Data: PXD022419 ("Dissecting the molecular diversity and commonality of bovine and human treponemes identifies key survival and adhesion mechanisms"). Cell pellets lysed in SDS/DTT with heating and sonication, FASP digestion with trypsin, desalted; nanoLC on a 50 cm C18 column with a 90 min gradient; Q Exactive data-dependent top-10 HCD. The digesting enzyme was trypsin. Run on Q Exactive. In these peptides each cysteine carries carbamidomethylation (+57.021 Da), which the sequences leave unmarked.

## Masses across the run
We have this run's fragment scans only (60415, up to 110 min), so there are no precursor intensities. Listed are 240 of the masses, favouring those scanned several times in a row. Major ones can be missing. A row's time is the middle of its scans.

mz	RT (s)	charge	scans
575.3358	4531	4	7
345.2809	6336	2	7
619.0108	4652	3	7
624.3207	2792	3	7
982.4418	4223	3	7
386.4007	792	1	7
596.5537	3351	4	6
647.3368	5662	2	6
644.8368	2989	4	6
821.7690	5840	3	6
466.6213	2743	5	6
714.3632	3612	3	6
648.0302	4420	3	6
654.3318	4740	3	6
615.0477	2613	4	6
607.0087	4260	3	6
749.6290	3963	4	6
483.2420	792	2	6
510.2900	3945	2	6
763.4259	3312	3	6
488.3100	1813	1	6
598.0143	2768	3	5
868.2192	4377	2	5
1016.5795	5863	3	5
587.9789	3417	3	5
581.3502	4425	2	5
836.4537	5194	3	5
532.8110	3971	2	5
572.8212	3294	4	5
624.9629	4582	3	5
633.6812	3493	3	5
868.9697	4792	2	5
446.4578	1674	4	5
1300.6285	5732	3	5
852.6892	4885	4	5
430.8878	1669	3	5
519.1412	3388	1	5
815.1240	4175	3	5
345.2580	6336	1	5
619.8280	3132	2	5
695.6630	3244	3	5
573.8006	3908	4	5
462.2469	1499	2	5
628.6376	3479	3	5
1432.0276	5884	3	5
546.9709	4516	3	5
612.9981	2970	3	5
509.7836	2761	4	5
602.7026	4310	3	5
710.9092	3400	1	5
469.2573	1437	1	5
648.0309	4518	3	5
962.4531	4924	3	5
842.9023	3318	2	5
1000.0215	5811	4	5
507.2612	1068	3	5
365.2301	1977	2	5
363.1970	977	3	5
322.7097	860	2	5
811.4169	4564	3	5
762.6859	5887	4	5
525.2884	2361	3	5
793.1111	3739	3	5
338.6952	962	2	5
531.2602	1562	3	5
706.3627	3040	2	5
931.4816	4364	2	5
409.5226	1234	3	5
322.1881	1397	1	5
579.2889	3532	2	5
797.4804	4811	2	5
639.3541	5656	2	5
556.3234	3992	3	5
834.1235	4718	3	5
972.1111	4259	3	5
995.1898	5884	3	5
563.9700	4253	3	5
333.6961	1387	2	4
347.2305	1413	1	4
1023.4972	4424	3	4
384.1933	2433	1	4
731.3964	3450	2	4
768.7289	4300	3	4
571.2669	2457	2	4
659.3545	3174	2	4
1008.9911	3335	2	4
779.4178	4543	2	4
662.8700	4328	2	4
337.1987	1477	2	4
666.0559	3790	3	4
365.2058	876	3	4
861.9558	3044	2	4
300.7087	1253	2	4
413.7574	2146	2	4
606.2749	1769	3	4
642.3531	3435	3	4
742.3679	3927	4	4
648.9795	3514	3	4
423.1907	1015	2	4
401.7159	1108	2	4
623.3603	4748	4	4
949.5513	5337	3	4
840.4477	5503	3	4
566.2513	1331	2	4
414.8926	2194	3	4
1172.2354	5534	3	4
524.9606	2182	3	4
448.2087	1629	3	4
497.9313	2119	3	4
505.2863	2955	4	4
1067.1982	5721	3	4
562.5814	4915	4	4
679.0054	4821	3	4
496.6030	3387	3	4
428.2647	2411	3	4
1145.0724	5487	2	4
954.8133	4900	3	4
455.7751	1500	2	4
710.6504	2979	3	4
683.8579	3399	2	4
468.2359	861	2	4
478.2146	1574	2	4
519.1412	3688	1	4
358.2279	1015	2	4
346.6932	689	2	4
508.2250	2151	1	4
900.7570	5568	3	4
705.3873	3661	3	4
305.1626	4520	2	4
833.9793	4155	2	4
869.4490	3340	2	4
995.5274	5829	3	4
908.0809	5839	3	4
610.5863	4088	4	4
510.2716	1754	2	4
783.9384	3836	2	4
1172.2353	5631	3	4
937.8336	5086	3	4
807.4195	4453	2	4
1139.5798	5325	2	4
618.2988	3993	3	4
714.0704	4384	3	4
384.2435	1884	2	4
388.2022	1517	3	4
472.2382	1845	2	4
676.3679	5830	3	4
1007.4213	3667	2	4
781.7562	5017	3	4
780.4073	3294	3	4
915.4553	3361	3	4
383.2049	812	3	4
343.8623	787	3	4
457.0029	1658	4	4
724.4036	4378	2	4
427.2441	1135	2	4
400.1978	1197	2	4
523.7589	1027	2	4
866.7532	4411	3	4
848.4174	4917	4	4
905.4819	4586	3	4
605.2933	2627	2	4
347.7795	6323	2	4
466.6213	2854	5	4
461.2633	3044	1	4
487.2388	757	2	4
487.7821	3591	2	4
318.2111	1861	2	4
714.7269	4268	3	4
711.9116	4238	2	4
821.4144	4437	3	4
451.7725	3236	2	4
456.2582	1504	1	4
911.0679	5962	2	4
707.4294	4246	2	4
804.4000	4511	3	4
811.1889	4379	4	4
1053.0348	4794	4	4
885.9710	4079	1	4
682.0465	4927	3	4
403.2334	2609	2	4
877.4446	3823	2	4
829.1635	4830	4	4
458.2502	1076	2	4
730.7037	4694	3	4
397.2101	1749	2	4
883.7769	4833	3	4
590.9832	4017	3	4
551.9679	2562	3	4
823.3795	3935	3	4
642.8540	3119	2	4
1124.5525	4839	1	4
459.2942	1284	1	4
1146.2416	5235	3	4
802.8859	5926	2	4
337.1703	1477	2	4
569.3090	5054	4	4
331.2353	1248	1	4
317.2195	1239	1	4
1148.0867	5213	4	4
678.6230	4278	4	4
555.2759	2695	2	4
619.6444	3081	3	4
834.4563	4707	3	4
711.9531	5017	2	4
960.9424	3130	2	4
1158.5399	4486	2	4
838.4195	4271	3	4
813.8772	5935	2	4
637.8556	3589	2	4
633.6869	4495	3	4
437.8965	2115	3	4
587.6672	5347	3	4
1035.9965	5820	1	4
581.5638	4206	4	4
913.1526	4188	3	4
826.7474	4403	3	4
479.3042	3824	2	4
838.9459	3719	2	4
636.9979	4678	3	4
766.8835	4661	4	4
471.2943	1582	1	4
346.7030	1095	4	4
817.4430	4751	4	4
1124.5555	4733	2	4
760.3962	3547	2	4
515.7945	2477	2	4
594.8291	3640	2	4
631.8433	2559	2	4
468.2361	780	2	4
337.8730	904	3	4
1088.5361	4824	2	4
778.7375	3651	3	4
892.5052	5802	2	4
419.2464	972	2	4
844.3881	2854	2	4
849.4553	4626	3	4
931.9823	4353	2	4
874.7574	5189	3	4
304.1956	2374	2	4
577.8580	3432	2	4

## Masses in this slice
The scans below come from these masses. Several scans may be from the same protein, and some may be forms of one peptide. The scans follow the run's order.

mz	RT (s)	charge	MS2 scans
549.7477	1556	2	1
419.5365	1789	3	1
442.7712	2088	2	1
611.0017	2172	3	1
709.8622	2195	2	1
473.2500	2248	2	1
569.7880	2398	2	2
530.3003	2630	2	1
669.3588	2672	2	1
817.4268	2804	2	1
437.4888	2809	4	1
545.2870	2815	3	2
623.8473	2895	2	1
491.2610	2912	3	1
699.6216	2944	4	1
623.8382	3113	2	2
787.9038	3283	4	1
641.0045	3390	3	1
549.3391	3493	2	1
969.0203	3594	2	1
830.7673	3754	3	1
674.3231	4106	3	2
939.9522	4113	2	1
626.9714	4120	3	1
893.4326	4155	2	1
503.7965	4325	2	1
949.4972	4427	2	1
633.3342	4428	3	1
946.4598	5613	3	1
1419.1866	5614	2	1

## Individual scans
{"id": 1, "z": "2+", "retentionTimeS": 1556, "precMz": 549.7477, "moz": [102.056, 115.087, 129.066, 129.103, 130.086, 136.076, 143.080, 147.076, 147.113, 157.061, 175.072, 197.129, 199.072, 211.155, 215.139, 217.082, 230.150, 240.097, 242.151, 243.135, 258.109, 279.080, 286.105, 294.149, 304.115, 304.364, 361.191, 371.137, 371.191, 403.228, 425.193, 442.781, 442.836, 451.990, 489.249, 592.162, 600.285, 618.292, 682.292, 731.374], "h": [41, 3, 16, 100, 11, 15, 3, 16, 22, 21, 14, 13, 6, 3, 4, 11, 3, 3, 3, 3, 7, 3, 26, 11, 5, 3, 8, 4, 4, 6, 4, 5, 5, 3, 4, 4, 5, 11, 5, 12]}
Putative IDs:
1. SSEIEQMM(+15.99)K: high, 95%
Protein: V-type ATP synthase alpha chain (atpA, A0A0B7GVM1, Treponema phagedenis)
Fragment ions: 102.056 [imm. E] | 129.103 [y1-H2O] | 130.086 [y1-NH3] | 147.076 [a2] | 147.113 [y1] | 157.061 [b2-H2O] | 175.072 [b2] | 230.150 [y2-CH4SO] | 286.105 [b3-H2O] | 294.149 [y2] | 304.115 [b3] | 361.191 [y3-CH4SO] | 371.191 [int(IEQ)] | 425.193 [y3] | 489.249 [y4-CH4SO] | 618.292 [y5-CH4SO] | 682.292 [y5] | 731.374 [y6-CH4SO]

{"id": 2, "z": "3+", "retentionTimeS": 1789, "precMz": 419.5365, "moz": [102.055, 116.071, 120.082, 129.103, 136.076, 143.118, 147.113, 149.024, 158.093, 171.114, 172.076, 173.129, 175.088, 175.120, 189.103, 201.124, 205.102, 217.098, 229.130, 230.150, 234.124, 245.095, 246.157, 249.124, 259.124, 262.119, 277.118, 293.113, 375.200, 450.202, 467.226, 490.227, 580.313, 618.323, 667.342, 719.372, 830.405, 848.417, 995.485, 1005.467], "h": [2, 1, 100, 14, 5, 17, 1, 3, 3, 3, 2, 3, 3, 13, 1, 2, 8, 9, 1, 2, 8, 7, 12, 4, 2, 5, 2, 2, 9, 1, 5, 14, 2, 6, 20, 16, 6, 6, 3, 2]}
Putative IDs:
1. FNFETKDEAR: very high, 99%
Protein: V-type ATP synthase alpha chain (atpA, A0A0B7GVM1, Treponema phagedenis)
Fragment ions: 102.055 [imm. E] | 120.082 [imm. F] | 158.093 [y1-NH3] | 175.120 [y1] | 229.130 [y2-NH3] | 230.150 [int(TK)] | 234.124 [a2] | 245.095 [b2-NH3] | 246.157 [y2] | 249.124 [int(FE-CO)] | 262.119 [b2] | 277.118 [int(FE)] | 375.200 [y3] | 490.227 [y4] | 618.323 [y5] | 719.372 [y6] | 830.405 [y7-H2O] | 848.417 [y7] | 995.485 [y8]

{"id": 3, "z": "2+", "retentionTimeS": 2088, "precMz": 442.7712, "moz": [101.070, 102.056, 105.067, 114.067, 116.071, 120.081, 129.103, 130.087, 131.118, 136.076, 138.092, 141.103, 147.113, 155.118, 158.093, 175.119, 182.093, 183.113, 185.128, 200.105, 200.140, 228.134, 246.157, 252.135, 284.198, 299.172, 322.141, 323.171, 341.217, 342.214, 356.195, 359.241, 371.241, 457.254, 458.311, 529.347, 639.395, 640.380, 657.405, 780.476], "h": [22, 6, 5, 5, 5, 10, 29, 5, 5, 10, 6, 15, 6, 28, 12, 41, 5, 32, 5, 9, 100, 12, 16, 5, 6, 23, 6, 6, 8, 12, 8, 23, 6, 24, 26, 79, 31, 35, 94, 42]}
Putative IDs:
1. NLQAVIAR: very high, 99%
Protein: DUF342 domain-containing protein (FUT82_06145, A0A0B7GQR1, Treponema phagedenis)
Fragment ions: 101.070 [imm. Q] | 158.093 [y1-NH3] | 175.119 [y1] | 185.128 [int(IA)] | 200.105 [int(QA)] | 200.140 [a2] | 228.134 [b2] | 246.157 [y2] | 284.198 [int(AVI)] | 299.172 [int(QAV)] | 342.214 [y3-NH3] | 356.195 [b3] | 359.241 [y3] | 458.311 [y4] | 529.347 [y5] | 640.380 [y6-NH3] | 657.405 [y6]

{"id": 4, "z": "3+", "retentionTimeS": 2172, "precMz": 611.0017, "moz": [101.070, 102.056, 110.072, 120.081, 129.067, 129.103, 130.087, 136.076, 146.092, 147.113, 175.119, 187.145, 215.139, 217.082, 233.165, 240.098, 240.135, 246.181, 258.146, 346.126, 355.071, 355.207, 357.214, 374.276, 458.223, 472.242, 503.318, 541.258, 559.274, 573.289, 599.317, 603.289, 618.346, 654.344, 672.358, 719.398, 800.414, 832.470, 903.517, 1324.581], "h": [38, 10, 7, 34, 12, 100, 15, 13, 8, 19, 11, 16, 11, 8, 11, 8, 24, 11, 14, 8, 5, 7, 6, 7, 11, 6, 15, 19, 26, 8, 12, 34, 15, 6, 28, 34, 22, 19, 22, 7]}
Putative IDs:
1. KEAETLQQALTDEKVK: very high, 99%
Protein: DUF342 domain-containing protein (FUT82_06145, A0A0B7GQR1, Treponema phagedenis)
Fragment ions: 101.070 [imm. Q] | 102.056 [imm. E] | 129.103 [y1-H2O] | 130.087 [y1-NH3] | 147.113 [y1] | 187.145 [int(TL-CO)] | 215.139 [int(TL)] | 217.082 [int(TD)] | 240.135 [b2-H2O] | 246.181 [y2] | 258.146 [b2] | 346.126 [int(TDE)] | 357.214 [int(EKV)] | 374.276 [y3] | 458.223 [b4] | 472.242 [int(ETLQ)] | 503.318 [y4] | 541.258 [b5-H2O] | 559.274 [b5] | 618.346 [y5] | 654.344 [b6-H2O] | 672.358 [b6] | 719.398 [y6] | 800.414 [b7] | 832.470 [y7] | 903.517 [y8]

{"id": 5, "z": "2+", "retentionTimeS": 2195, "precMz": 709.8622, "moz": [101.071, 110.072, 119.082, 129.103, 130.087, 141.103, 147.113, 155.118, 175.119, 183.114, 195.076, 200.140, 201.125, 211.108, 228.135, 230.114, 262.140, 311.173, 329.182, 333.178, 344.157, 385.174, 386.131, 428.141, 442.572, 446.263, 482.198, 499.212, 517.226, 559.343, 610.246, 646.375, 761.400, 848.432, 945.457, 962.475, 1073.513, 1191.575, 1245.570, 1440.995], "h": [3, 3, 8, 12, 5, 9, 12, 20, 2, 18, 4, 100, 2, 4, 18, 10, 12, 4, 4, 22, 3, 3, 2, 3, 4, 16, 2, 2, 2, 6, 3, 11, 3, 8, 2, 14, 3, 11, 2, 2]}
Putative IDs:
1. NITQNSDSLIADK: very high, 99%
Protein: DUF342 domain-containing protein (FUT82_06145, A0A0B7GQR1, Treponema phagedenis)
Fragment ions: 101.071 [imm. Q] | 129.103 [y1-H2O] | 130.087 [y1-NH3] | 147.113 [y1] | 183.114 [int(SL-H2O)] | 200.140 [a2] | 201.125 [int(SL)] | 211.108 [b2-NH3] | 228.135 [b2] | 230.114 [int(TQ)] | 262.140 [y2] | 311.173 [b3-H2O] | 329.182 [b3] | 333.178 [y3] | 344.157 [int(TQN)] | 446.263 [y4] | 559.343 [y5] | 646.375 [y6] | 761.400 [y7] | 848.432 [y8] | 945.457 [y9-NH3] | 962.475 [y9] | 1073.513 [y10-NH3] | 1191.575 [y11]

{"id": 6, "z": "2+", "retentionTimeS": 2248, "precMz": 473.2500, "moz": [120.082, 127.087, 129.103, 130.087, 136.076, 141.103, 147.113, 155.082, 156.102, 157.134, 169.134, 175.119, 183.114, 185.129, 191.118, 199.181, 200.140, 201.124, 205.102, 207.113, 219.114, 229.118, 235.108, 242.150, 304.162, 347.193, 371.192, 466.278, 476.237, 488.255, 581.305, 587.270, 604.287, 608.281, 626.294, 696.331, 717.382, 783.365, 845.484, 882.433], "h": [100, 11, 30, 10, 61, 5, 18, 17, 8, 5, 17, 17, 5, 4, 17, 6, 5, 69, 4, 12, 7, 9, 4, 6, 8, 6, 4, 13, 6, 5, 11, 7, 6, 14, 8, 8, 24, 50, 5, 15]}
Putative IDs:
1. DILQEAEK: very high, 99%
Protein: DUF342 domain-containing protein (FUT82_06145, A0A0B7GQR1, Treponema phagedenis)
Fragment ions: 129.103 [y1-H2O] | 130.087 [y1-NH3] | 147.113 [y1] | 201.124 [a2] | 229.118 [b2] | 347.193 [y3] | 371.192 [int(LQE)] | 476.237 [y4] | 587.270 [y5-NH3] | 717.382 [y6]
Probable second peptide in the scan: FAYGPVSDDYKR/3 at m/z 473.23, with 175.119 [y1] | 219.114 [b2] | 466.278 [y3] | 581.305 [y4] | 696.331 [y5] | 783.365 [y6] | 882.433 [y7]

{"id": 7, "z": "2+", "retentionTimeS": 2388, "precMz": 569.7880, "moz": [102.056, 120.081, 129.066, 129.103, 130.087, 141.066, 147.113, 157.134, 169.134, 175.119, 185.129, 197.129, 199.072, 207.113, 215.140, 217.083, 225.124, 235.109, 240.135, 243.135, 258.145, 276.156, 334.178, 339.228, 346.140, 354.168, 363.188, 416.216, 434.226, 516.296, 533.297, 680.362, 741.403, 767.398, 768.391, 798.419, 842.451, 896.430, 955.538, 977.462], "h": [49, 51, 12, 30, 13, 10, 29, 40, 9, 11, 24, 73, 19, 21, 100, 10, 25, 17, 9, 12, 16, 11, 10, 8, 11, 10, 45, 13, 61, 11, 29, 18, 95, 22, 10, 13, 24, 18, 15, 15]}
Putative IDs:
1. ELESFVASEK: very high, 99%
Protein: DUF342 domain-containing protein (FUT82_06145, A0A0B7GQR1, Treponema phagedenis)
Fragment ions: 102.056 [a1] | 120.081 [imm. F] | 129.103 [y1-H2O] | 130.087 [y1-NH3] | 147.113 [y1] | 199.072 [int(ES-H2O)] | 207.113 [int(SF-CO)] | 215.140 [a2] | 217.083 [int(ES)] | 225.124 [b2-H2O] | 235.109 [int(SF)] | 243.135 [b2] | 258.145 [y2-H2O] | 276.156 [y2] | 334.178 [int(SFV)] | 354.168 [b3-H2O] | 363.188 [y3] | 416.216 [y4-H2O] | 434.226 [y4] | 533.297 [y5] | 680.362 [y6] | 767.398 [y7]

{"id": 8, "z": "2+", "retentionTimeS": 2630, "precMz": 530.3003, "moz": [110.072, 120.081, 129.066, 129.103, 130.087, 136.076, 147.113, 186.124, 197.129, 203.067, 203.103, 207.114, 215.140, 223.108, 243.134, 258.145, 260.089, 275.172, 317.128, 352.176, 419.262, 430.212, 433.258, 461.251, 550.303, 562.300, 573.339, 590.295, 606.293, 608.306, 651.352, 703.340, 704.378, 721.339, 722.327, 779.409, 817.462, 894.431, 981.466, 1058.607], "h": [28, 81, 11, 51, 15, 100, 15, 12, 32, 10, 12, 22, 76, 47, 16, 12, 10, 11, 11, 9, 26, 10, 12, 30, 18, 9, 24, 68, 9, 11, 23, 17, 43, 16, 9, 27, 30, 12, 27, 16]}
Putative IDs:
1. EIIMNALQK: very high, 99%
Protein: DUF342 domain-containing protein (FUT82_06145, A0A0B7GQR1, Treponema phagedenis)
Fragment ions: 129.103 [y1-H2O] | 130.087 [y1-NH3] | 147.113 [y1] | 215.140 [a2] | 243.134 [b2] | 258.145 [y2-NH3] | 275.172 [y2] | 317.128 [int(MNA)] | 430.212 [int(IMNA)] | 573.339 [y5] | 704.378 [y6] | 817.462 [y7]
Probable second peptide in the scan: EIVHEMFSYSDGATMSGKK/4 at m/z 530.00, with 419.262 [y4] | 550.303 [y5] | 608.306 [b5] | 651.352 [y6] | 779.409 [y8] | 894.431 [y9] | 981.466 [y10]

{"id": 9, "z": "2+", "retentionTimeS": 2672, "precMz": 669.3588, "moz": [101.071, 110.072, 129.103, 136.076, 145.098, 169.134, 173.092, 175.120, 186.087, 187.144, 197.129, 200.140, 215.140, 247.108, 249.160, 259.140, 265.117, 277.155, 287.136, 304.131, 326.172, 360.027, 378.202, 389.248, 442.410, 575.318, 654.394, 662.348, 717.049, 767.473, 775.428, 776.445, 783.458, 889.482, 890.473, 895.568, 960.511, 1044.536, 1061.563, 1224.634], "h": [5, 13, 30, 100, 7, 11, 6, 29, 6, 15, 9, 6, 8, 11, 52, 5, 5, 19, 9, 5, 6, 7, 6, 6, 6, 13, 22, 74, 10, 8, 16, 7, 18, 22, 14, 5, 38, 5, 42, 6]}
Putative IDs:
1. IYTANISGELTR: very high, 99%
Protein: DUF342 domain-containing protein (FUT82_06145, A0A0B7GQR1, Treponema phagedenis)
Fragment ions: 136.076 [imm. Y] | 145.098 [int(TA-CO)] | 173.092 [int(TA)] | 175.120 [y1] | 186.087 [int(AN)] | 187.144 [int(LT-CO)] | 197.129 [int(LT-H2O)] | 215.140 [int(LT)] | 247.108 [int(YT-H2O)] | 249.160 [a2] | 259.140 [b2-H2O] | 265.117 [int(YT)] | 277.155 [b2] | 287.136 [int(TAN)] | 378.202 [b3] | 389.248 [y3] | 575.318 [y5] | 662.348 [y6] | 775.428 [y7] | 889.482 [y8] | 960.511 [y9] | 1044.536 [b10-H2O] | 1061.563 [y10] | 1224.634 [y11]

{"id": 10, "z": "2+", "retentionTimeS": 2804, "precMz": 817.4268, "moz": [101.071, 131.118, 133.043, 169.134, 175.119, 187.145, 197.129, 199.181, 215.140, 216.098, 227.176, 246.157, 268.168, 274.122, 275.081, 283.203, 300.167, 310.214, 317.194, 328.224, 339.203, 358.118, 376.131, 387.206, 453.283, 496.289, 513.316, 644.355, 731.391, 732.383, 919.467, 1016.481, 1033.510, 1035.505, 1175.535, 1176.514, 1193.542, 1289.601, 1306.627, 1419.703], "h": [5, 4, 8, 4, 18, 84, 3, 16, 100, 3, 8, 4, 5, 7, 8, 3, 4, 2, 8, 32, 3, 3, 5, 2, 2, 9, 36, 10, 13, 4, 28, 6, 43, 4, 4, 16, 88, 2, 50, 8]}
Putative IDs:
1. TIIICNTSSMPVAAR: very high, 99%
Protein: V-type ATP synthase alpha chain (atpA, A0A0B7GVM1, Treponema phagedenis)
Fragment ions: 133.043 [imm. C(cam)] | 175.119 [y1] | 187.145 [a2] | 197.129 [b2-H2O] | 199.181 [int(II-CO)] | 215.140 [b2] | 216.098 [int(NT)] | 227.176 [int(II)] | 246.157 [y2] | 268.168 [int(PVA)] | 274.122 [int(IC)] | 275.081 [int(CN)] | 300.167 [y3-NH3] | 310.214 [b3-H2O] | 317.194 [y3] | 328.224 [b3] | 339.203 [int(PVAA)] | 358.118 [int(CNT-H2O)] | 376.131 [int(CNT)] | 387.206 [int(IIC)] | 496.289 [y5-NH3] | 513.316 [y5] | 644.355 [y6] | 731.391 [y7] | 919.467 [y9] | 1016.481 [y10-NH3] | 1033.510 [y10] | 1175.535 [y11-H2O] | 1176.514 [y11-NH3] | 1193.542 [y11] | 1289.601 [y12-NH3] | 1306.627 [y12] | 1419.703 [y13]

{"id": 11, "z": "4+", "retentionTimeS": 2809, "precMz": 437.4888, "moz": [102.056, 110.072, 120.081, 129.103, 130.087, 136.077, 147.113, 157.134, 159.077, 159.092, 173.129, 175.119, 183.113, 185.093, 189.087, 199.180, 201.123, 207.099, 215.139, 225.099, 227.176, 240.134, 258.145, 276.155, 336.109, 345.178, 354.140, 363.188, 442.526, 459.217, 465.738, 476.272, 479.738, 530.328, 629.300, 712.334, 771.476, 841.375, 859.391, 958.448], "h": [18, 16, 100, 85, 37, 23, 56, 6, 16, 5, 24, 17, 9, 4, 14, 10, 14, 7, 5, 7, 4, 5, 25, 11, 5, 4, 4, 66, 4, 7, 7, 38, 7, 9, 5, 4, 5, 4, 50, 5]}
Putative IDs:
1. FKSHETEVLSLISEK: very high, 99%
Protein: V-type ATP synthase alpha chain (atpA, A0A0B7GVM1, Treponema phagedenis)
Fragment ions: 102.056 [imm. E] | 110.072 [imm. H] | 120.081 [imm. F] | 129.103 [y1-H2O] | 130.087 [y1-NH3] | 147.113 [y1] | 173.129 [int(LS-CO)] | 183.113 [int(LS-H2O)] | 199.180 [int(LI-CO)] | 201.123 [int(LS)] | 225.099 [int(SH)] | 227.176 [int(LI)] | 258.145 [y2-H2O] | 276.155 [y2] | 345.178 [y3-H2O] | 354.140 [int(SHE)] | 363.188 [y3] | 476.272 [y4] | 479.738 [b8++] | 629.300 [b5] | 712.334 [b6-H2O] | 771.476 [y7-H2O] | 841.375 [b7-H2O] | 859.391 [b7] | 958.448 [b8]

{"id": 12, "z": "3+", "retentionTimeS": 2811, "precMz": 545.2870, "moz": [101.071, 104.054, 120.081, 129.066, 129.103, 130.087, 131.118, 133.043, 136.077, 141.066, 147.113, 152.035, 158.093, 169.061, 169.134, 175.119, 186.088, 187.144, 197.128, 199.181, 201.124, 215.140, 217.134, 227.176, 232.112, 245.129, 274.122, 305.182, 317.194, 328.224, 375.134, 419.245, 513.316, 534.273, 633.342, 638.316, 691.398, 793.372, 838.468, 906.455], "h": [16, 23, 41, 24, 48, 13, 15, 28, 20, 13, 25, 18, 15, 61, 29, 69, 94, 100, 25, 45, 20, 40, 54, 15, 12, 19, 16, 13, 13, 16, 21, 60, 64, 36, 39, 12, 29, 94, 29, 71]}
The same neutral mass as scan 10, at another charge and at about the same time. The peaks in common include scan 10's b2, b3, y1, y3 and y5.
Putative IDs:
1. TIIICNTSSMPVAAR: high, 90%
Protein: V-type ATP synthase alpha chain (atpA, A0A0B7GVM1, Treponema phagedenis)
Fragment ions: 104.054 [imm. M] | 133.043 [imm. C(cam)] | 158.093 [y1-NH3] | 175.119 [y1] | 187.144 [a2] | 197.128 [b2-H2O] | 215.140 [b2] | 317.194 [y3] | 328.224 [b3] | 513.316 [y5]

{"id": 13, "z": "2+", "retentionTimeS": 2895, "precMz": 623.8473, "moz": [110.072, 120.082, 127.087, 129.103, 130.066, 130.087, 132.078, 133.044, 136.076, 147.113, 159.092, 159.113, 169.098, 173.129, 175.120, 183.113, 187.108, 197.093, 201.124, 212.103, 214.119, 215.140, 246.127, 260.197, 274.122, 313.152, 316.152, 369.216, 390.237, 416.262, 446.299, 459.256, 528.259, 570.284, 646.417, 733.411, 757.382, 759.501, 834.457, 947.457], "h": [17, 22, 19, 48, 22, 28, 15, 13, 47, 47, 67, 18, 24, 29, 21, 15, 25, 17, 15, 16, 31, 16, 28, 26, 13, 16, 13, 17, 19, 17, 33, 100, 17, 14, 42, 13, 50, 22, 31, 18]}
Putative IDs:
1. VNNCLSISVLK: very high, 99%
Protein: DUF342 domain-containing protein (FUT82_06145, A0A0B7GQR1, Treponema phagedenis)
Fragment ions: 129.103 [y1-H2O] | 130.087 [y1-NH3] | 133.044 [imm. C(cam)] | 147.113 [y1] | 197.093 [b2-NH3] | 214.119 [b2] | 260.197 [y2] | 446.299 [y4] | 646.417 [y6] | 759.501 [y7]

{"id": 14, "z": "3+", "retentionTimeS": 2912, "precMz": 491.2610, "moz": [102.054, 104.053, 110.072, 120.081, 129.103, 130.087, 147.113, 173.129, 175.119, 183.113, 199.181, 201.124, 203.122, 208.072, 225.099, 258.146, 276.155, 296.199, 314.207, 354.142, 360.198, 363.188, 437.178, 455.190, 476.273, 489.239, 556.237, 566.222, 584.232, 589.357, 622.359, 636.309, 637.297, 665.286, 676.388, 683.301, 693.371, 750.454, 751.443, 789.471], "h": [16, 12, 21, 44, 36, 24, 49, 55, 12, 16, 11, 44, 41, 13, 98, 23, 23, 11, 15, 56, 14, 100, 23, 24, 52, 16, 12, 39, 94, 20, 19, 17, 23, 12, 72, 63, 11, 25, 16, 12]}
Compared with scan 11, the neutral mass is about 275.16 Da lighter. Recurring here: that scan's y1, y2, y3 and y4. Moved by the same mass: that scan's b5 to 354.142 (b3 here), b7 to 584.232 (b5 here).
Putative IDs:
1. SHETEVLSLISEK: very high, 99%
Protein: V-type ATP synthase alpha chain (atpA, A0A0B7GVM1, Treponema phagedenis)
Fragment ions: 102.054 [imm. E] | 110.072 [imm. H] | 129.103 [y1-H2O] | 130.087 [y1-NH3] | 147.113 [y1] | 173.129 [int(LS-CO)] | 183.113 [int(LS-H2O)] | 201.124 [int(LS)] | 225.099 [b2] | 258.146 [y2-H2O] | 276.155 [y2] | 296.199 [int(LSL-H2O)] | 314.207 [int(LSL)] | 354.142 [b3] | 363.188 [y3] | 437.178 [b4-H2O] | 455.190 [b4] | 476.273 [y4] | 556.237 [a5] | 566.222 [b5-H2O] | 584.232 [b5] | 589.357 [y5] | 665.286 [b6-H2O] | 676.388 [y6] | 683.301 [b6] | 789.471 [y7]

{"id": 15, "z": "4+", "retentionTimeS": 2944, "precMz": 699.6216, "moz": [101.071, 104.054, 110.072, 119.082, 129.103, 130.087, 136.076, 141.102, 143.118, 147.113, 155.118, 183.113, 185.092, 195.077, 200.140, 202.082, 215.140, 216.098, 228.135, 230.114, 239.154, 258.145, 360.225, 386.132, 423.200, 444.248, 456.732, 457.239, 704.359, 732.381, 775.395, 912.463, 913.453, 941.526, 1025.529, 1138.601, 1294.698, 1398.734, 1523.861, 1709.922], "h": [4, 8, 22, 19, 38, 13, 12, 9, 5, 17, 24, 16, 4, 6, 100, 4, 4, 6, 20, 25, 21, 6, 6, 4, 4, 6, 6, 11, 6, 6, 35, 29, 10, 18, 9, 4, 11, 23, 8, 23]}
Against scan 5, the neutral mass is about 1376.75 Da heavier. The peaks in common include scan 5's b2 and y1. Shifted by that mass: that scan's y3 to 1709.922 (y17 here).
Putative IDs:
1. NITQNSDSLIADKTGVLLHANTEGGVK: high, 90%
Protein: DUF342 domain-containing protein (FUT82_06145, A0A0B7GQR1, Treponema phagedenis)
Fragment ions: 101.071 [imm. Q] | 110.072 [imm. H] | 129.103 [y1-H2O] | 130.087 [y1-NH3] | 147.113 [y1] | 200.140 [a2] | 202.082 [int(NS)] | 215.140 [int(IT)] | 216.098 [int(NT)] | 228.135 [b2] | 230.114 [int(TQ)] | 258.145 [int(TGV)] | 360.225 [y4] | 456.732 [y9++] | 457.239 [b4] | 704.359 [y7] | 775.395 [y8] | 912.463 [y9] | 1523.861 [y15] | 1709.922 [y17]

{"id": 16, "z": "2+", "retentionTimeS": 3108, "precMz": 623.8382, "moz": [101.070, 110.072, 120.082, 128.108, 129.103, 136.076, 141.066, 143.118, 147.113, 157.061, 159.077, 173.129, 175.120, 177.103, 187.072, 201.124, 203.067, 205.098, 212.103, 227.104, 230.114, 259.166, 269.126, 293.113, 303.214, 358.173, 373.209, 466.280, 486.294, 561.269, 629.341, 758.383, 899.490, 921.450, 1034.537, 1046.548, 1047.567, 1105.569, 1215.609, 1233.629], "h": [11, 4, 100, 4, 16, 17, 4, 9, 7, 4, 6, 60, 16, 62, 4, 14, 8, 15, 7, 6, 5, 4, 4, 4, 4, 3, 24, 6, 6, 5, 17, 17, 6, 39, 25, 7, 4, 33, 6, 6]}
Putative IDs:
1. TVFGENILPEK: very high, 99%
Protein: DUF342 domain-containing protein (FUT82_06145, A0A0B7GQR1, Treponema phagedenis)
Fragment ions: 120.082 [imm. F] | 129.103 [y1-H2O] | 147.113 [y1] | 173.129 [a2] | 201.124 [b2] | 373.209 [y3] | 486.294 [y4] | 899.490 [y8] | 1046.548 [y9]
Probable second peptide in the scan: GFSDAGTQALYEYYKR/3 at m/z 623.63, with 175.120 [y1] | 205.098 [b2] | 303.214 [y2] | 466.280 [y3] | 629.341 [y4] | 758.383 [y5] | 921.450 [y6] | 1034.537 [y7] | 1105.569 [y8] | 1233.629 [y9]

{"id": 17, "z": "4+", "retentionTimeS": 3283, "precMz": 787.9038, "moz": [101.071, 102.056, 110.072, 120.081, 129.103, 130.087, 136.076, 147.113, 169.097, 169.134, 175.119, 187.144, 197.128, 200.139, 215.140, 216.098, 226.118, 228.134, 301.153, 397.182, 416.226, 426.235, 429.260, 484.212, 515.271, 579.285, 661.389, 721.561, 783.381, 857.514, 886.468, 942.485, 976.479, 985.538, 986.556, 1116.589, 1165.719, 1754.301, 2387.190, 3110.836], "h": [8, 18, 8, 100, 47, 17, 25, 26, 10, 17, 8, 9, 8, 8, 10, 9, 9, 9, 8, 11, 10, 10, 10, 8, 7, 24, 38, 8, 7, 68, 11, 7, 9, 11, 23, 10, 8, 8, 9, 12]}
Putative IDs:
1. LKDGSMGSVTIGGTVSPAGGNFEEPVTQATLK: low, 60%
2. something else: low, 40%
Protein: V-type ATP synthase alpha chain (atpA, A0A0B7GVM1, Treponema phagedenis), if the peptide is right
Fragment ions: 101.071 [imm. Q] | 102.056 [imm. E] | 120.081 [imm. F] | 129.103 [y1-H2O] | 130.087 [y1-NH3] | 147.113 [y1] | 169.097 [int(PA)] | 169.134 [int(PV-CO)] | 187.144 [int(TI-CO)] | 197.128 [int(PV)] | 215.140 [int(TI)] | 216.098 [int(GGT)] | 226.118 [int(PAG)] | 228.134 [int(IGG)] | 301.153 [int(KDG)] | 397.182 [int(PAGGN)] | 426.235 [int(PVTQ)] | 429.260 [y8++] | 661.389 [y6] | 857.514 [y8] | 976.479 [b10] | 986.556 [y9]

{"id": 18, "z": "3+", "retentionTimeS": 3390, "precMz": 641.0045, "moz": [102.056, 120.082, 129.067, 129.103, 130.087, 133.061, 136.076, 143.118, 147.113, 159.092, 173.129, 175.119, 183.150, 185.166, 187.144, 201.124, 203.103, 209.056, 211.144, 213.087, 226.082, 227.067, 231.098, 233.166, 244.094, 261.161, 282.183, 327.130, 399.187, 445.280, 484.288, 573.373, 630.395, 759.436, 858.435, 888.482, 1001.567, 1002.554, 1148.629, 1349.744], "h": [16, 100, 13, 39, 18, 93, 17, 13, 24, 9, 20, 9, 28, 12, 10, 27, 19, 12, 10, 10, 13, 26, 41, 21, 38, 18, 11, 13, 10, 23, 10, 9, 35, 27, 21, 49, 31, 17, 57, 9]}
Putative IDs:
1. DQTEVSLFLEEGKGAGIK: very high, 99%
Protein: DUF342 domain-containing protein (FUT82_06145, A0A0B7GQR1, Treponema phagedenis)
Fragment ions: 102.056 [imm. E] | 120.082 [imm. F] | 129.067 [int(GA)] | 129.103 [y1-H2O] | 130.087 [y1-NH3] | 147.113 [y1] | 173.129 [int(SL-CO)] | 201.124 [int(SL)] | 203.103 [int(TE-CO)] | 213.087 [int(TE-H2O)] | 226.082 [b2-H2O] | 227.067 [b2-NH3] | 231.098 [int(TE)] | 233.166 [int(LF-CO)] | 244.094 [b2] | 261.161 [int(LF)] | 327.130 [b3-H2O] | 445.280 [y5] | 573.373 [y6] | 630.395 [y7] | 759.436 [y8] | 888.482 [y9] | 1001.567 [y10] | 1148.629 [y11]

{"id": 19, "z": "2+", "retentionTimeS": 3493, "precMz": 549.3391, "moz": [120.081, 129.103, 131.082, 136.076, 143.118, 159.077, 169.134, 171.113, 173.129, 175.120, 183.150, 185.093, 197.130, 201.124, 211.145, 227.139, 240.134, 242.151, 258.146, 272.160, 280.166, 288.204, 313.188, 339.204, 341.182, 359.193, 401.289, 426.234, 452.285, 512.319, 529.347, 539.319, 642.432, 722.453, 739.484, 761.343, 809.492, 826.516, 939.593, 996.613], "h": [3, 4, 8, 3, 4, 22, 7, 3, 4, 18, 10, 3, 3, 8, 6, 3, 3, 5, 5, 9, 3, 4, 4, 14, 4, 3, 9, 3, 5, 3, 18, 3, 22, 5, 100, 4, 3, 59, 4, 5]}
Putative IDs:
1. TGLSPLQLIR: very high, 99%
Protein: DUF342 domain-containing protein (FUT82_06145, A0A0B7GQR1, Treponema phagedenis)
Fragment ions: 131.082 [a2] | 143.118 [int(GL-CO)] | 159.077 [b2] | 171.113 [int(GL)] | 173.129 [int(LS-CO)] | 175.120 [y1] | 183.150 [int(PL-CO)] | 185.093 [int(SP)] | 201.124 [int(LS)] | 211.145 [int(PL)] | 240.134 [int(GLS-H2O)] | 242.151 [int(LQ)] | 258.146 [int(GLS)] | 272.160 [b3] | 288.204 [y2] | 339.204 [int(PLQ)] | 341.182 [b4-H2O] | 359.193 [b4] | 401.289 [y3] | 426.234 [int(SPLQ)] | 452.285 [int(PLQL)] | 512.319 [y4-NH3] | 529.347 [y4] | 642.432 [y5] | 722.453 [y6-NH3] | 739.484 [y6] | 809.492 [y7-NH3] | 826.516 [y7] | 939.593 [y8]

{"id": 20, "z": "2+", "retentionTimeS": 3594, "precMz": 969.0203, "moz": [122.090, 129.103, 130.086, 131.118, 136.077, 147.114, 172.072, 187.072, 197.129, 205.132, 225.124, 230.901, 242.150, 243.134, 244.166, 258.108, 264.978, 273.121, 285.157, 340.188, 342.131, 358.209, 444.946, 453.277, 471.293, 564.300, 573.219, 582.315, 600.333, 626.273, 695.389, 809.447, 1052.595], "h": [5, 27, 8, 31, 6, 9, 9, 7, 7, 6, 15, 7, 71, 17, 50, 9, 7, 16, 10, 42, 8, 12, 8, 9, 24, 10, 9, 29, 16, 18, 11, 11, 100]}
Putative IDs:
1. IQETGNLEPLEIELNPK: high, 90%
Protein: DUF342 domain-containing protein (FUT82_06145, A0A0B7GQR1, Treponema phagedenis)
Fragment ions: 129.103 [y1-H2O] | 130.086 [y1-NH3] | 147.114 [y1] | 172.072 [int(GN)] | 225.124 [b2-NH3] | 242.150 [b2] | 243.134 [int(LE)] | 244.166 [y2] | 258.108 [int(QE)] | 273.121 [int(TGN)] | 285.157 [int(GNL)] | 340.188 [int(LEP)] | 358.209 [y3] | 471.293 [y4] | 582.315 [int(PLEIE)] | 600.333 [y5] | 626.273 [b6-NH3] | 1052.595 [y9]

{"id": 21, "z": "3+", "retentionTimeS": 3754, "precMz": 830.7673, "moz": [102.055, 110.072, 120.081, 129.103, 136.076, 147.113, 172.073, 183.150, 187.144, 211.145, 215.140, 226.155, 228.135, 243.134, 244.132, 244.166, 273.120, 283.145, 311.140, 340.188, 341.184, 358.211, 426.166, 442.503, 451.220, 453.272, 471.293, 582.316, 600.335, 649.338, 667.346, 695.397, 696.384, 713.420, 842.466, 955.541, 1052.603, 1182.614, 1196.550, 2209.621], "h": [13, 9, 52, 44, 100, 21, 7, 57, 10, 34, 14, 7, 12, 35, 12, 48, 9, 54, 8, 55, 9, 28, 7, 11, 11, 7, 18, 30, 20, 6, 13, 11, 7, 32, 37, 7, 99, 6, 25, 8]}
Against scan 20, this peptide measures about 553.25 Da heavier. The peaks in common include scan 20's y1, y2, y3, y4, y5 and y9.
Putative IDs:
1. YFDKIQETGNLEPLEIELNPK: very high, 99%
Protein: DUF342 domain-containing protein (FUT82_06145, A0A0B7GQR1, Treponema phagedenis)
Fragment ions: 102.055 [imm. E] | 120.081 [imm. F] | 129.103 [y1-H2O] | 136.076 [imm. Y] | 147.113 [y1] | 172.073 [int(GN)] | 183.150 [int(PL-CO)] | 211.145 [int(PL)] | 215.140 [int(LE-CO)] | 226.155 [y2-H2O] | 228.135 [int(NL)] | 243.134 [int(LE)] | 244.132 [int(DK)] | 244.166 [y2] | 273.120 [int(TGN)] | 283.145 [a2] | 311.140 [b2] | 340.188 [int(LEP)] | 341.184 [y3-NH3] | 358.211 [y3] | 426.166 [b3] | 453.272 [int(LEPL)] | 471.293 [y4] | 582.316 [int(PLEIE)] | 600.335 [y5] | 649.338 [b5-H2O] | 667.346 [b5] | 695.397 [int(PLEIEL)] | 696.384 [y6-NH3] | 713.420 [y6] | 842.466 [y7] | 955.541 [y8] | 1052.603 [y9] | 1196.550 [b10]

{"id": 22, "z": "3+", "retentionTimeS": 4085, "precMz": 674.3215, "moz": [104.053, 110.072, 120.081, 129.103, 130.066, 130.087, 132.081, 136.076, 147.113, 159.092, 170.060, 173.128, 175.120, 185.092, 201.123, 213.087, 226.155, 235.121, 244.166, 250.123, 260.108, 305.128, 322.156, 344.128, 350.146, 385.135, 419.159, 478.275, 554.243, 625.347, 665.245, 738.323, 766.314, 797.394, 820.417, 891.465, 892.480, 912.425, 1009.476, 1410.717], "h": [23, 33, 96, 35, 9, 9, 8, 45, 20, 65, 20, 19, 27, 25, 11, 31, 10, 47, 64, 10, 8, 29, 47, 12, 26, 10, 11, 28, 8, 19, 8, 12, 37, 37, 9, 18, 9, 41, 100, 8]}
Putative IDs:
1. WYLSFDSIPDGDFPHPK: very high, 99%
Protein: DUF342 domain-containing protein (FUT82_06145, A0A0B7GQR1, Treponema phagedenis)
Fragment ions: 110.072 [imm. H] | 120.081 [imm. F] | 129.103 [y1-H2O] | 130.087 [y1-NH3] | 136.076 [imm. Y] | 147.113 [y1] | 159.092 [imm. W] | 173.128 [int(LS-CO)] | 185.092 [int(PD-CO)] | 201.123 [int(LS)] | 213.087 [int(PD)] | 226.155 [y2-H2O] | 235.121 [int(PH)] | 244.166 [y2] | 322.156 [a2] | 350.146 [b2] | 385.135 [int(PDGD)] | 478.275 [y4] | 625.347 [y5] | 797.394 [y7] | 912.425 [y8] | 1009.476 [y9]

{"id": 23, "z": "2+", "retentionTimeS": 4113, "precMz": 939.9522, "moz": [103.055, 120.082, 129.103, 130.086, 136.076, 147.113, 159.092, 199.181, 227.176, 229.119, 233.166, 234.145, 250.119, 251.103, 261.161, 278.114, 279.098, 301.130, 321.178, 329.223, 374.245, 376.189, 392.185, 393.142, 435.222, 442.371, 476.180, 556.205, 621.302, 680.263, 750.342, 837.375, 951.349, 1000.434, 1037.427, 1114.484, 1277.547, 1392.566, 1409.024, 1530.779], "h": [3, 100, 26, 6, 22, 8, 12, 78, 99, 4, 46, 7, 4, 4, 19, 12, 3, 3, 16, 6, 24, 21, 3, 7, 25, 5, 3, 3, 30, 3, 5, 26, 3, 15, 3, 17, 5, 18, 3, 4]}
Putative IDs:
1. LLFIDYNYSEWNSSK: very high, 99%
Protein: V-type ATP synthase alpha chain (atpA, A0A0B7GVM1, Treponema phagedenis)
Fragment ions: 120.082 [imm. F] | 129.103 [y1-H2O] | 130.086 [y1-NH3] | 136.076 [imm. Y] | 147.113 [y1] | 159.092 [imm. W] | 199.181 [a2] | 227.176 [b2] | 229.119 [int(ID)] | 233.166 [int(LF-CO)] | 234.145 [y2] | 250.119 [int(YN-CO)] | 251.103 [int(YS)] | 261.161 [int(LF)] | 278.114 [int(YN)] | 279.098 [int(DY)] | 301.130 [int(WN)] | 321.178 [y3] | 374.245 [b3] | 376.189 [int(FID)] | 392.185 [int(IDY)] | 393.142 [int(DYN)] | 435.222 [y4] | 556.205 [int(DYNY)] | 621.302 [y5] | 750.342 [y6] | 837.375 [y7] | 1000.434 [y8] | 1114.484 [y9] | 1277.547 [y10] | 1392.566 [y11]

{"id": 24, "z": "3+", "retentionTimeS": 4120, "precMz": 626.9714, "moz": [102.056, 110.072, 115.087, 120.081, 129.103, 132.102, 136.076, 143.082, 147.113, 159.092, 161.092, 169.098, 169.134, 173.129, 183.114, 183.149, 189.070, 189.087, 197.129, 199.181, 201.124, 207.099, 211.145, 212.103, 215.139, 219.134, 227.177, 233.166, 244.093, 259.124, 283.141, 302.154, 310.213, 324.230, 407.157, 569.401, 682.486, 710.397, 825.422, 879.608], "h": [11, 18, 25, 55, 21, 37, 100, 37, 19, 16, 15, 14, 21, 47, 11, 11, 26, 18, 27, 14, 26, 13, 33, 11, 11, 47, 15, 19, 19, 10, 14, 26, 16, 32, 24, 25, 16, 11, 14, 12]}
Putative IDs:
1. LLFIDYNYSEWNSSK: low, 60%
2. something else: low, 40%
Protein: V-type ATP synthase alpha chain (atpA, A0A0B7GVM1, Treponema phagedenis), if the peptide is right
Fragment ions: 102.056 [imm. E] | 120.081 [imm. F] | 129.103 [y1-H2O] | 136.076 [imm. Y] | 147.113 [y1] | 159.092 [imm. W] | 161.092 [y3++] | 199.181 [a2] | 227.177 [b2] | 302.154 [y5-H2O++]

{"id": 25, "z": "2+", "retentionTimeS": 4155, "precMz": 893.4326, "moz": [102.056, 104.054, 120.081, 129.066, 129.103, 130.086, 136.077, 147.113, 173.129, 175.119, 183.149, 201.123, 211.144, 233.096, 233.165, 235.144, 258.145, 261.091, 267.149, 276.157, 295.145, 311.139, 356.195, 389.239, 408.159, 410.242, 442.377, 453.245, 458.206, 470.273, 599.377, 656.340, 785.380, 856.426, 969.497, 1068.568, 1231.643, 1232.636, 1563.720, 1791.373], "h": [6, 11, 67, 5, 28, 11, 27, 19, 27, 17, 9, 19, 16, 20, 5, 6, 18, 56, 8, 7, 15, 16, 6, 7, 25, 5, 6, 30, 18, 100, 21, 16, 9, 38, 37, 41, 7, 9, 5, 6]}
Putative IDs:
1. MEFFYVIAEGEPPTR: very high, 99%
Protein: DUF342 domain-containing protein (FUT82_06145, A0A0B7GQR1, Treponema phagedenis)
Fragment ions: 102.056 [imm. E] | 104.054 [imm. M] | 120.081 [imm. F] | 136.077 [imm. Y] | 175.119 [y1] | 233.096 [a2] | 261.091 [b2] | 267.149 [int(FF-CO)] | 295.145 [int(FF)] | 311.139 [int(FY)] | 356.195 [y3-NH3] | 408.159 [b3] | 453.245 [y4-NH3] | 458.206 [int(FFY)] | 470.273 [y4] | 656.340 [y6] | 785.380 [y7] | 856.426 [y8] | 969.497 [y9] | 1068.568 [y10] | 1231.643 [y11] | 1232.636 [y11 iso1]

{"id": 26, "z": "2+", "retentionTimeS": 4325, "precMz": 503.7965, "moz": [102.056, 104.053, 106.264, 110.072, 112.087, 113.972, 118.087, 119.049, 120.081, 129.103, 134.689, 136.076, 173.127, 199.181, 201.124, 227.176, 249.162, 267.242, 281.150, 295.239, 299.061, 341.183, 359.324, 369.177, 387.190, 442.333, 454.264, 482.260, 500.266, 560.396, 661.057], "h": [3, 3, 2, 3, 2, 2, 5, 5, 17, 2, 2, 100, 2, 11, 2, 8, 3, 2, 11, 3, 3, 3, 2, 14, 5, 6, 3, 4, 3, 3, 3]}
Putative IDs:
1. ILADSIIYV: very high, 98%
Protein: ABC transporter ATP-binding protein (FUT82_04120, A0A0B7GWX4, Treponema phagedenis)
Fragment ions: 118.087 [y1] | 136.076 [imm. Y] | 173.127 [int(SI-CO)] | 199.181 [a2] | 201.124 [int(SI)] | 227.176 [b2] | 281.150 [y2] | 387.190 [int(LADS)] | 482.260 [b5-H2O] | 500.266 [b5]

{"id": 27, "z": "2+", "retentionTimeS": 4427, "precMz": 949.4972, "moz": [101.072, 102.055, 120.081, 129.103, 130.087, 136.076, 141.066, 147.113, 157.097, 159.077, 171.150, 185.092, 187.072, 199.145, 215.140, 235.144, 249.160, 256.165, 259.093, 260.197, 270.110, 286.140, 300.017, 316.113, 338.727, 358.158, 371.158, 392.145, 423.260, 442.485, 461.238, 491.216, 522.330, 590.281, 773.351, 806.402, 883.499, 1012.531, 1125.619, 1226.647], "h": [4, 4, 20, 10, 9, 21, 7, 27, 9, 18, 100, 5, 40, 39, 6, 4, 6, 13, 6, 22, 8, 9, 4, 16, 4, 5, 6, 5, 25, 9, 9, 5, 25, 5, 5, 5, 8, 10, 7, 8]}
Putative IDs:
1. VVGEEGTTIEDFVVYLK: very high, 99%
Protein: V-type ATP synthase alpha chain (atpA, A0A0B7GVM1, Treponema phagedenis)
Fragment ions: 102.055 [imm. E] | 120.081 [imm. F] | 129.103 [y1-H2O] | 130.087 [y1-NH3] | 136.076 [imm. Y] | 141.066 [int(GT-H2O)] | 147.113 [y1] | 157.097 [int(VG)] | 159.077 [int(GT)] | 171.150 [a2] | 187.072 [int(GE)] | 199.145 [b2] | 215.140 [int(TI)] | 256.165 [b3] | 259.093 [int(EE)] | 260.197 [y2] | 286.140 [int(VGE)] | 316.113 [int(GEE)] | 392.145 [int(EDF)] | 423.260 [y3] | 461.238 [int(DFVV)] | 491.216 [int(EDFV)] | 522.330 [y4] | 883.499 [y7] | 1012.531 [y8] | 1125.619 [y9] | 1226.647 [y10]

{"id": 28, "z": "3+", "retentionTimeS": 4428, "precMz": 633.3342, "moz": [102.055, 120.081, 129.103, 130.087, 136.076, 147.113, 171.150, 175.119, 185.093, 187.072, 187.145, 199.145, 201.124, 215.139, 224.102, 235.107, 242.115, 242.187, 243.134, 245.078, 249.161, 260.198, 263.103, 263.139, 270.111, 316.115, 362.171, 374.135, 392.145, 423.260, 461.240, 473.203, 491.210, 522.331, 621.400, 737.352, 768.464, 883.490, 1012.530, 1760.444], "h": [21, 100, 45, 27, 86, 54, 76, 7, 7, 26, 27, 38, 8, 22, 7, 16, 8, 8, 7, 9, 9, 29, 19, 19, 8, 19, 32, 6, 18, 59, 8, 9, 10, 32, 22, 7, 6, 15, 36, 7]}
Same neutral mass as scan 27, in a different charge state and at about the same time. Recurring here: that scan's b2, y1, y2, y3, y4, y7 and y8.
Putative IDs:
1. VVGEEGTTIEDFVVYLK: very high, 99%
Protein: V-type ATP synthase alpha chain (atpA, A0A0B7GVM1, Treponema phagedenis)
Fragment ions: 102.055 [imm. E] | 120.081 [imm. F] | 129.103 [y1-H2O] | 130.087 [y1-NH3] | 136.076 [imm. Y] | 147.113 [y1] | 171.150 [a2] | 187.072 [int(GE)] | 187.145 [int(TI-CO)] | 199.145 [b2] | 215.139 [int(TI)] | 235.107 [int(DF-CO)] | 242.187 [y2-H2O] | 243.134 [int(IE)] | 245.078 [int(ED)] | 260.198 [y2] | 263.103 [int(DF)] | 263.139 [int(VY)] | 316.115 [int(GEE)] | 362.171 [int(DFV)] | 374.135 [int(EDF-H2O)] | 392.145 [int(EDF)] | 423.260 [y3] | 461.240 [int(DFVV)] | 522.331 [y4] | 621.400 [y5] | 768.464 [y6] | 883.490 [y7] | 1012.530 [y8]

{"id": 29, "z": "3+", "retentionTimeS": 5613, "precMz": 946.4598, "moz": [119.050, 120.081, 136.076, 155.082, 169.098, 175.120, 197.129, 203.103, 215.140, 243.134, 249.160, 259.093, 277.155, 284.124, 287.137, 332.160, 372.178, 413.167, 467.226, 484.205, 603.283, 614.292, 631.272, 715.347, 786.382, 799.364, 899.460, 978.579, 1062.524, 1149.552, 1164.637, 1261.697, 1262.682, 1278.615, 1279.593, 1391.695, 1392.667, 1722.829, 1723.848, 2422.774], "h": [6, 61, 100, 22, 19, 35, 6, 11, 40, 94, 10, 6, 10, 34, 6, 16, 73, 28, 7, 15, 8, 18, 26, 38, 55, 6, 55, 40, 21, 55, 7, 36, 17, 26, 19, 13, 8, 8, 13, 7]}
Putative IDs:
1. LEEIPGEEAFPAYLESYIATFYER: very high, 99%
Protein: V-type ATP synthase alpha chain (atpA, A0A0B7GVM1, Treponema phagedenis)
Fragment ions: 120.081 [imm. F] | 136.076 [imm. Y] | 155.082 [int(PG)] | 169.098 [int(PA)] | 175.120 [y1] | 215.140 [a2] | 243.134 [b2] | 249.160 [int(YL-CO)] | 259.093 [int(EE)] | 277.155 [int(YL)] | 284.124 [int(PGE)] | 287.137 [y2-NH3] | 332.160 [int(PAY)] | 372.178 [b3] | 413.167 [int(PGEE)] | 467.226 [y3] | 484.205 [int(PGEEA)] | 614.292 [y4] | 631.272 [int(PGEEAF)] | 715.347 [y5] | 786.382 [y6] | 899.460 [y7] | 1062.524 [y8] | 1149.552 [y9] | 1278.615 [y10] | 1391.695 [y11] | 1722.829 [y14]

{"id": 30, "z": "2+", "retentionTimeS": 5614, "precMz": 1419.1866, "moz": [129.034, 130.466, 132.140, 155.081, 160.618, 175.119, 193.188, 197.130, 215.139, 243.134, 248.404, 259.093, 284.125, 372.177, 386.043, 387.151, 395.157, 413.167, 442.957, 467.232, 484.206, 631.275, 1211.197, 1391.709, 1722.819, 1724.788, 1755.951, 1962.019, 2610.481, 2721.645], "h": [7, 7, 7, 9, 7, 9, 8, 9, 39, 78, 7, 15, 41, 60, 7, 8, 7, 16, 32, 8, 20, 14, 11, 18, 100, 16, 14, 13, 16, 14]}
Same neutral mass as scan 29, at another charge and at about the same time. The peaks in common include scan 29's b2, b3, y1, y3, y11 and y14.
Putative IDs:
1. LEEIPGEEAFPAYLESYIATFYER: high, 90%
Protein: V-type ATP synthase alpha chain (atpA, A0A0B7GVM1, Treponema phagedenis)
Fragment ions: 155.081 [int(PG)] | 175.119 [y1] | 215.139 [a2] | 243.134 [b2] | 259.093 [int(EE)] | 284.125 [int(PGE)] | 372.177 [b3] | 387.151 [int(GEEA)] | 413.167 [int(PGEE)] | 467.232 [y3] | 484.206 [int(PGEEA)] | 631.275 [int(PGEEAF)] | 1391.709 [y11] | 1722.819 [y14]

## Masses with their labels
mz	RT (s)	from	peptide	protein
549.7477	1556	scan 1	SSEIEQMM(+15.99)K	atpA
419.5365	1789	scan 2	FNFETKDEAR	atpA
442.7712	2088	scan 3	NLQAVIAR	DUF342 domain-containing protein (A0A0B7GQR1)
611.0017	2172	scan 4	KEAETLQQALTDEKVK	DUF342 domain-containing protein (A0A0B7GQR1)
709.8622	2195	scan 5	NITQNSDSLIADK	DUF342 domain-containing protein (A0A0B7GQR1)
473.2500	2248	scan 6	DILQEAEK	DUF342 domain-containing protein (A0A0B7GQR1)
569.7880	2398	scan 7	ELESFVASEK	DUF342 domain-containing protein (A0A0B7GQR1)
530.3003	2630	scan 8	EIIMNALQK	DUF342 domain-containing protein (A0A0B7GQR1)
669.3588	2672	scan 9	IYTANISGELTR	DUF342 domain-containing protein (A0A0B7GQR1)
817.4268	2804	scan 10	TIIICNTSSMPVAAR	atpA
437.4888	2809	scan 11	FKSHETEVLSLISEK	atpA
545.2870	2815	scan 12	TIIICNTSSMPVAAR	atpA
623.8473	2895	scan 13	VNNCLSISVLK	DUF342 domain-containing protein (A0A0B7GQR1)
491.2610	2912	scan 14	SHETEVLSLISEK	atpA
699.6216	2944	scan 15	NITQNSDSLIADKTGVLLHANTEGGVK	DUF342 domain-containing protein (A0A0B7GQR1)
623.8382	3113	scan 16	TVFGENILPEK	DUF342 domain-containing protein (A0A0B7GQR1)
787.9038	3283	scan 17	LKDGSMGSVTIGGTVSPAGGNFEEPVTQATLK (uncertain)	atpA, if the peptide is right
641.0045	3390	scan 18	DQTEVSLFLEEGKGAGIK	DUF342 domain-containing protein (A0A0B7GQR1)
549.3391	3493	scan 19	TGLSPLQLIR	DUF342 domain-containing protein (A0A0B7GQR1)
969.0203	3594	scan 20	IQETGNLEPLEIELNPK	DUF342 domain-containing protein (A0A0B7GQR1)
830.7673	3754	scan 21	YFDKIQETGNLEPLEIELNPK	DUF342 domain-containing protein (A0A0B7GQR1)
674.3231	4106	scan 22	WYLSFDSIPDGDFPHPK	DUF342 domain-containing protein (A0A0B7GQR1)
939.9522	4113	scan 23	LLFIDYNYSEWNSSK	atpA
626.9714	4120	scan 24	LLFIDYNYSEWNSSK (uncertain)	atpA, if the peptide is right
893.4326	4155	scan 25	MEFFYVIAEGEPPTR	DUF342 domain-containing protein (A0A0B7GQR1)
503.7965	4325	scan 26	ILADSIIYV	ABC transporter ATP-binding protein (A0A0B7GWX4)
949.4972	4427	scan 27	VVGEEGTTIEDFVVYLK	atpA
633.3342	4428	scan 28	VVGEEGTTIEDFVVYLK	atpA
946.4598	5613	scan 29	LEEIPGEEAFPAYLESYIATFYER	atpA
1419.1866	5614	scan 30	LEEIPGEEAFPAYLESYIATFYER	atpA

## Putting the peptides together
- Scans 1, 2, 10, 11, 12, 14, 23, 27, 28, 29 and 30: 8 peptides of V-type ATP synthase alpha chain (atpA, A0A0B7GVM1, Treponema phagedenis). These scans cover residues 296-310, 352-375, 461-486, 527-536 and 544-573 of its 591 residues. Scans 17 and 24 may belong here too.
- Scans 3, 4, 5, 6, 7, 8, 9, 13, 15, 16, 18, 19, 20, 21, 22 and 25: 16 peptides of DUF342 domain-containing protein (FUT82_06145, A0A0B7GQR1, Treponema phagedenis). These scans cover residues 17-51, 58-78, 131-155, 172-179, 251-277, 295-312, 316-324, 402-412, 435-457 and 636-651 of its 726 residues.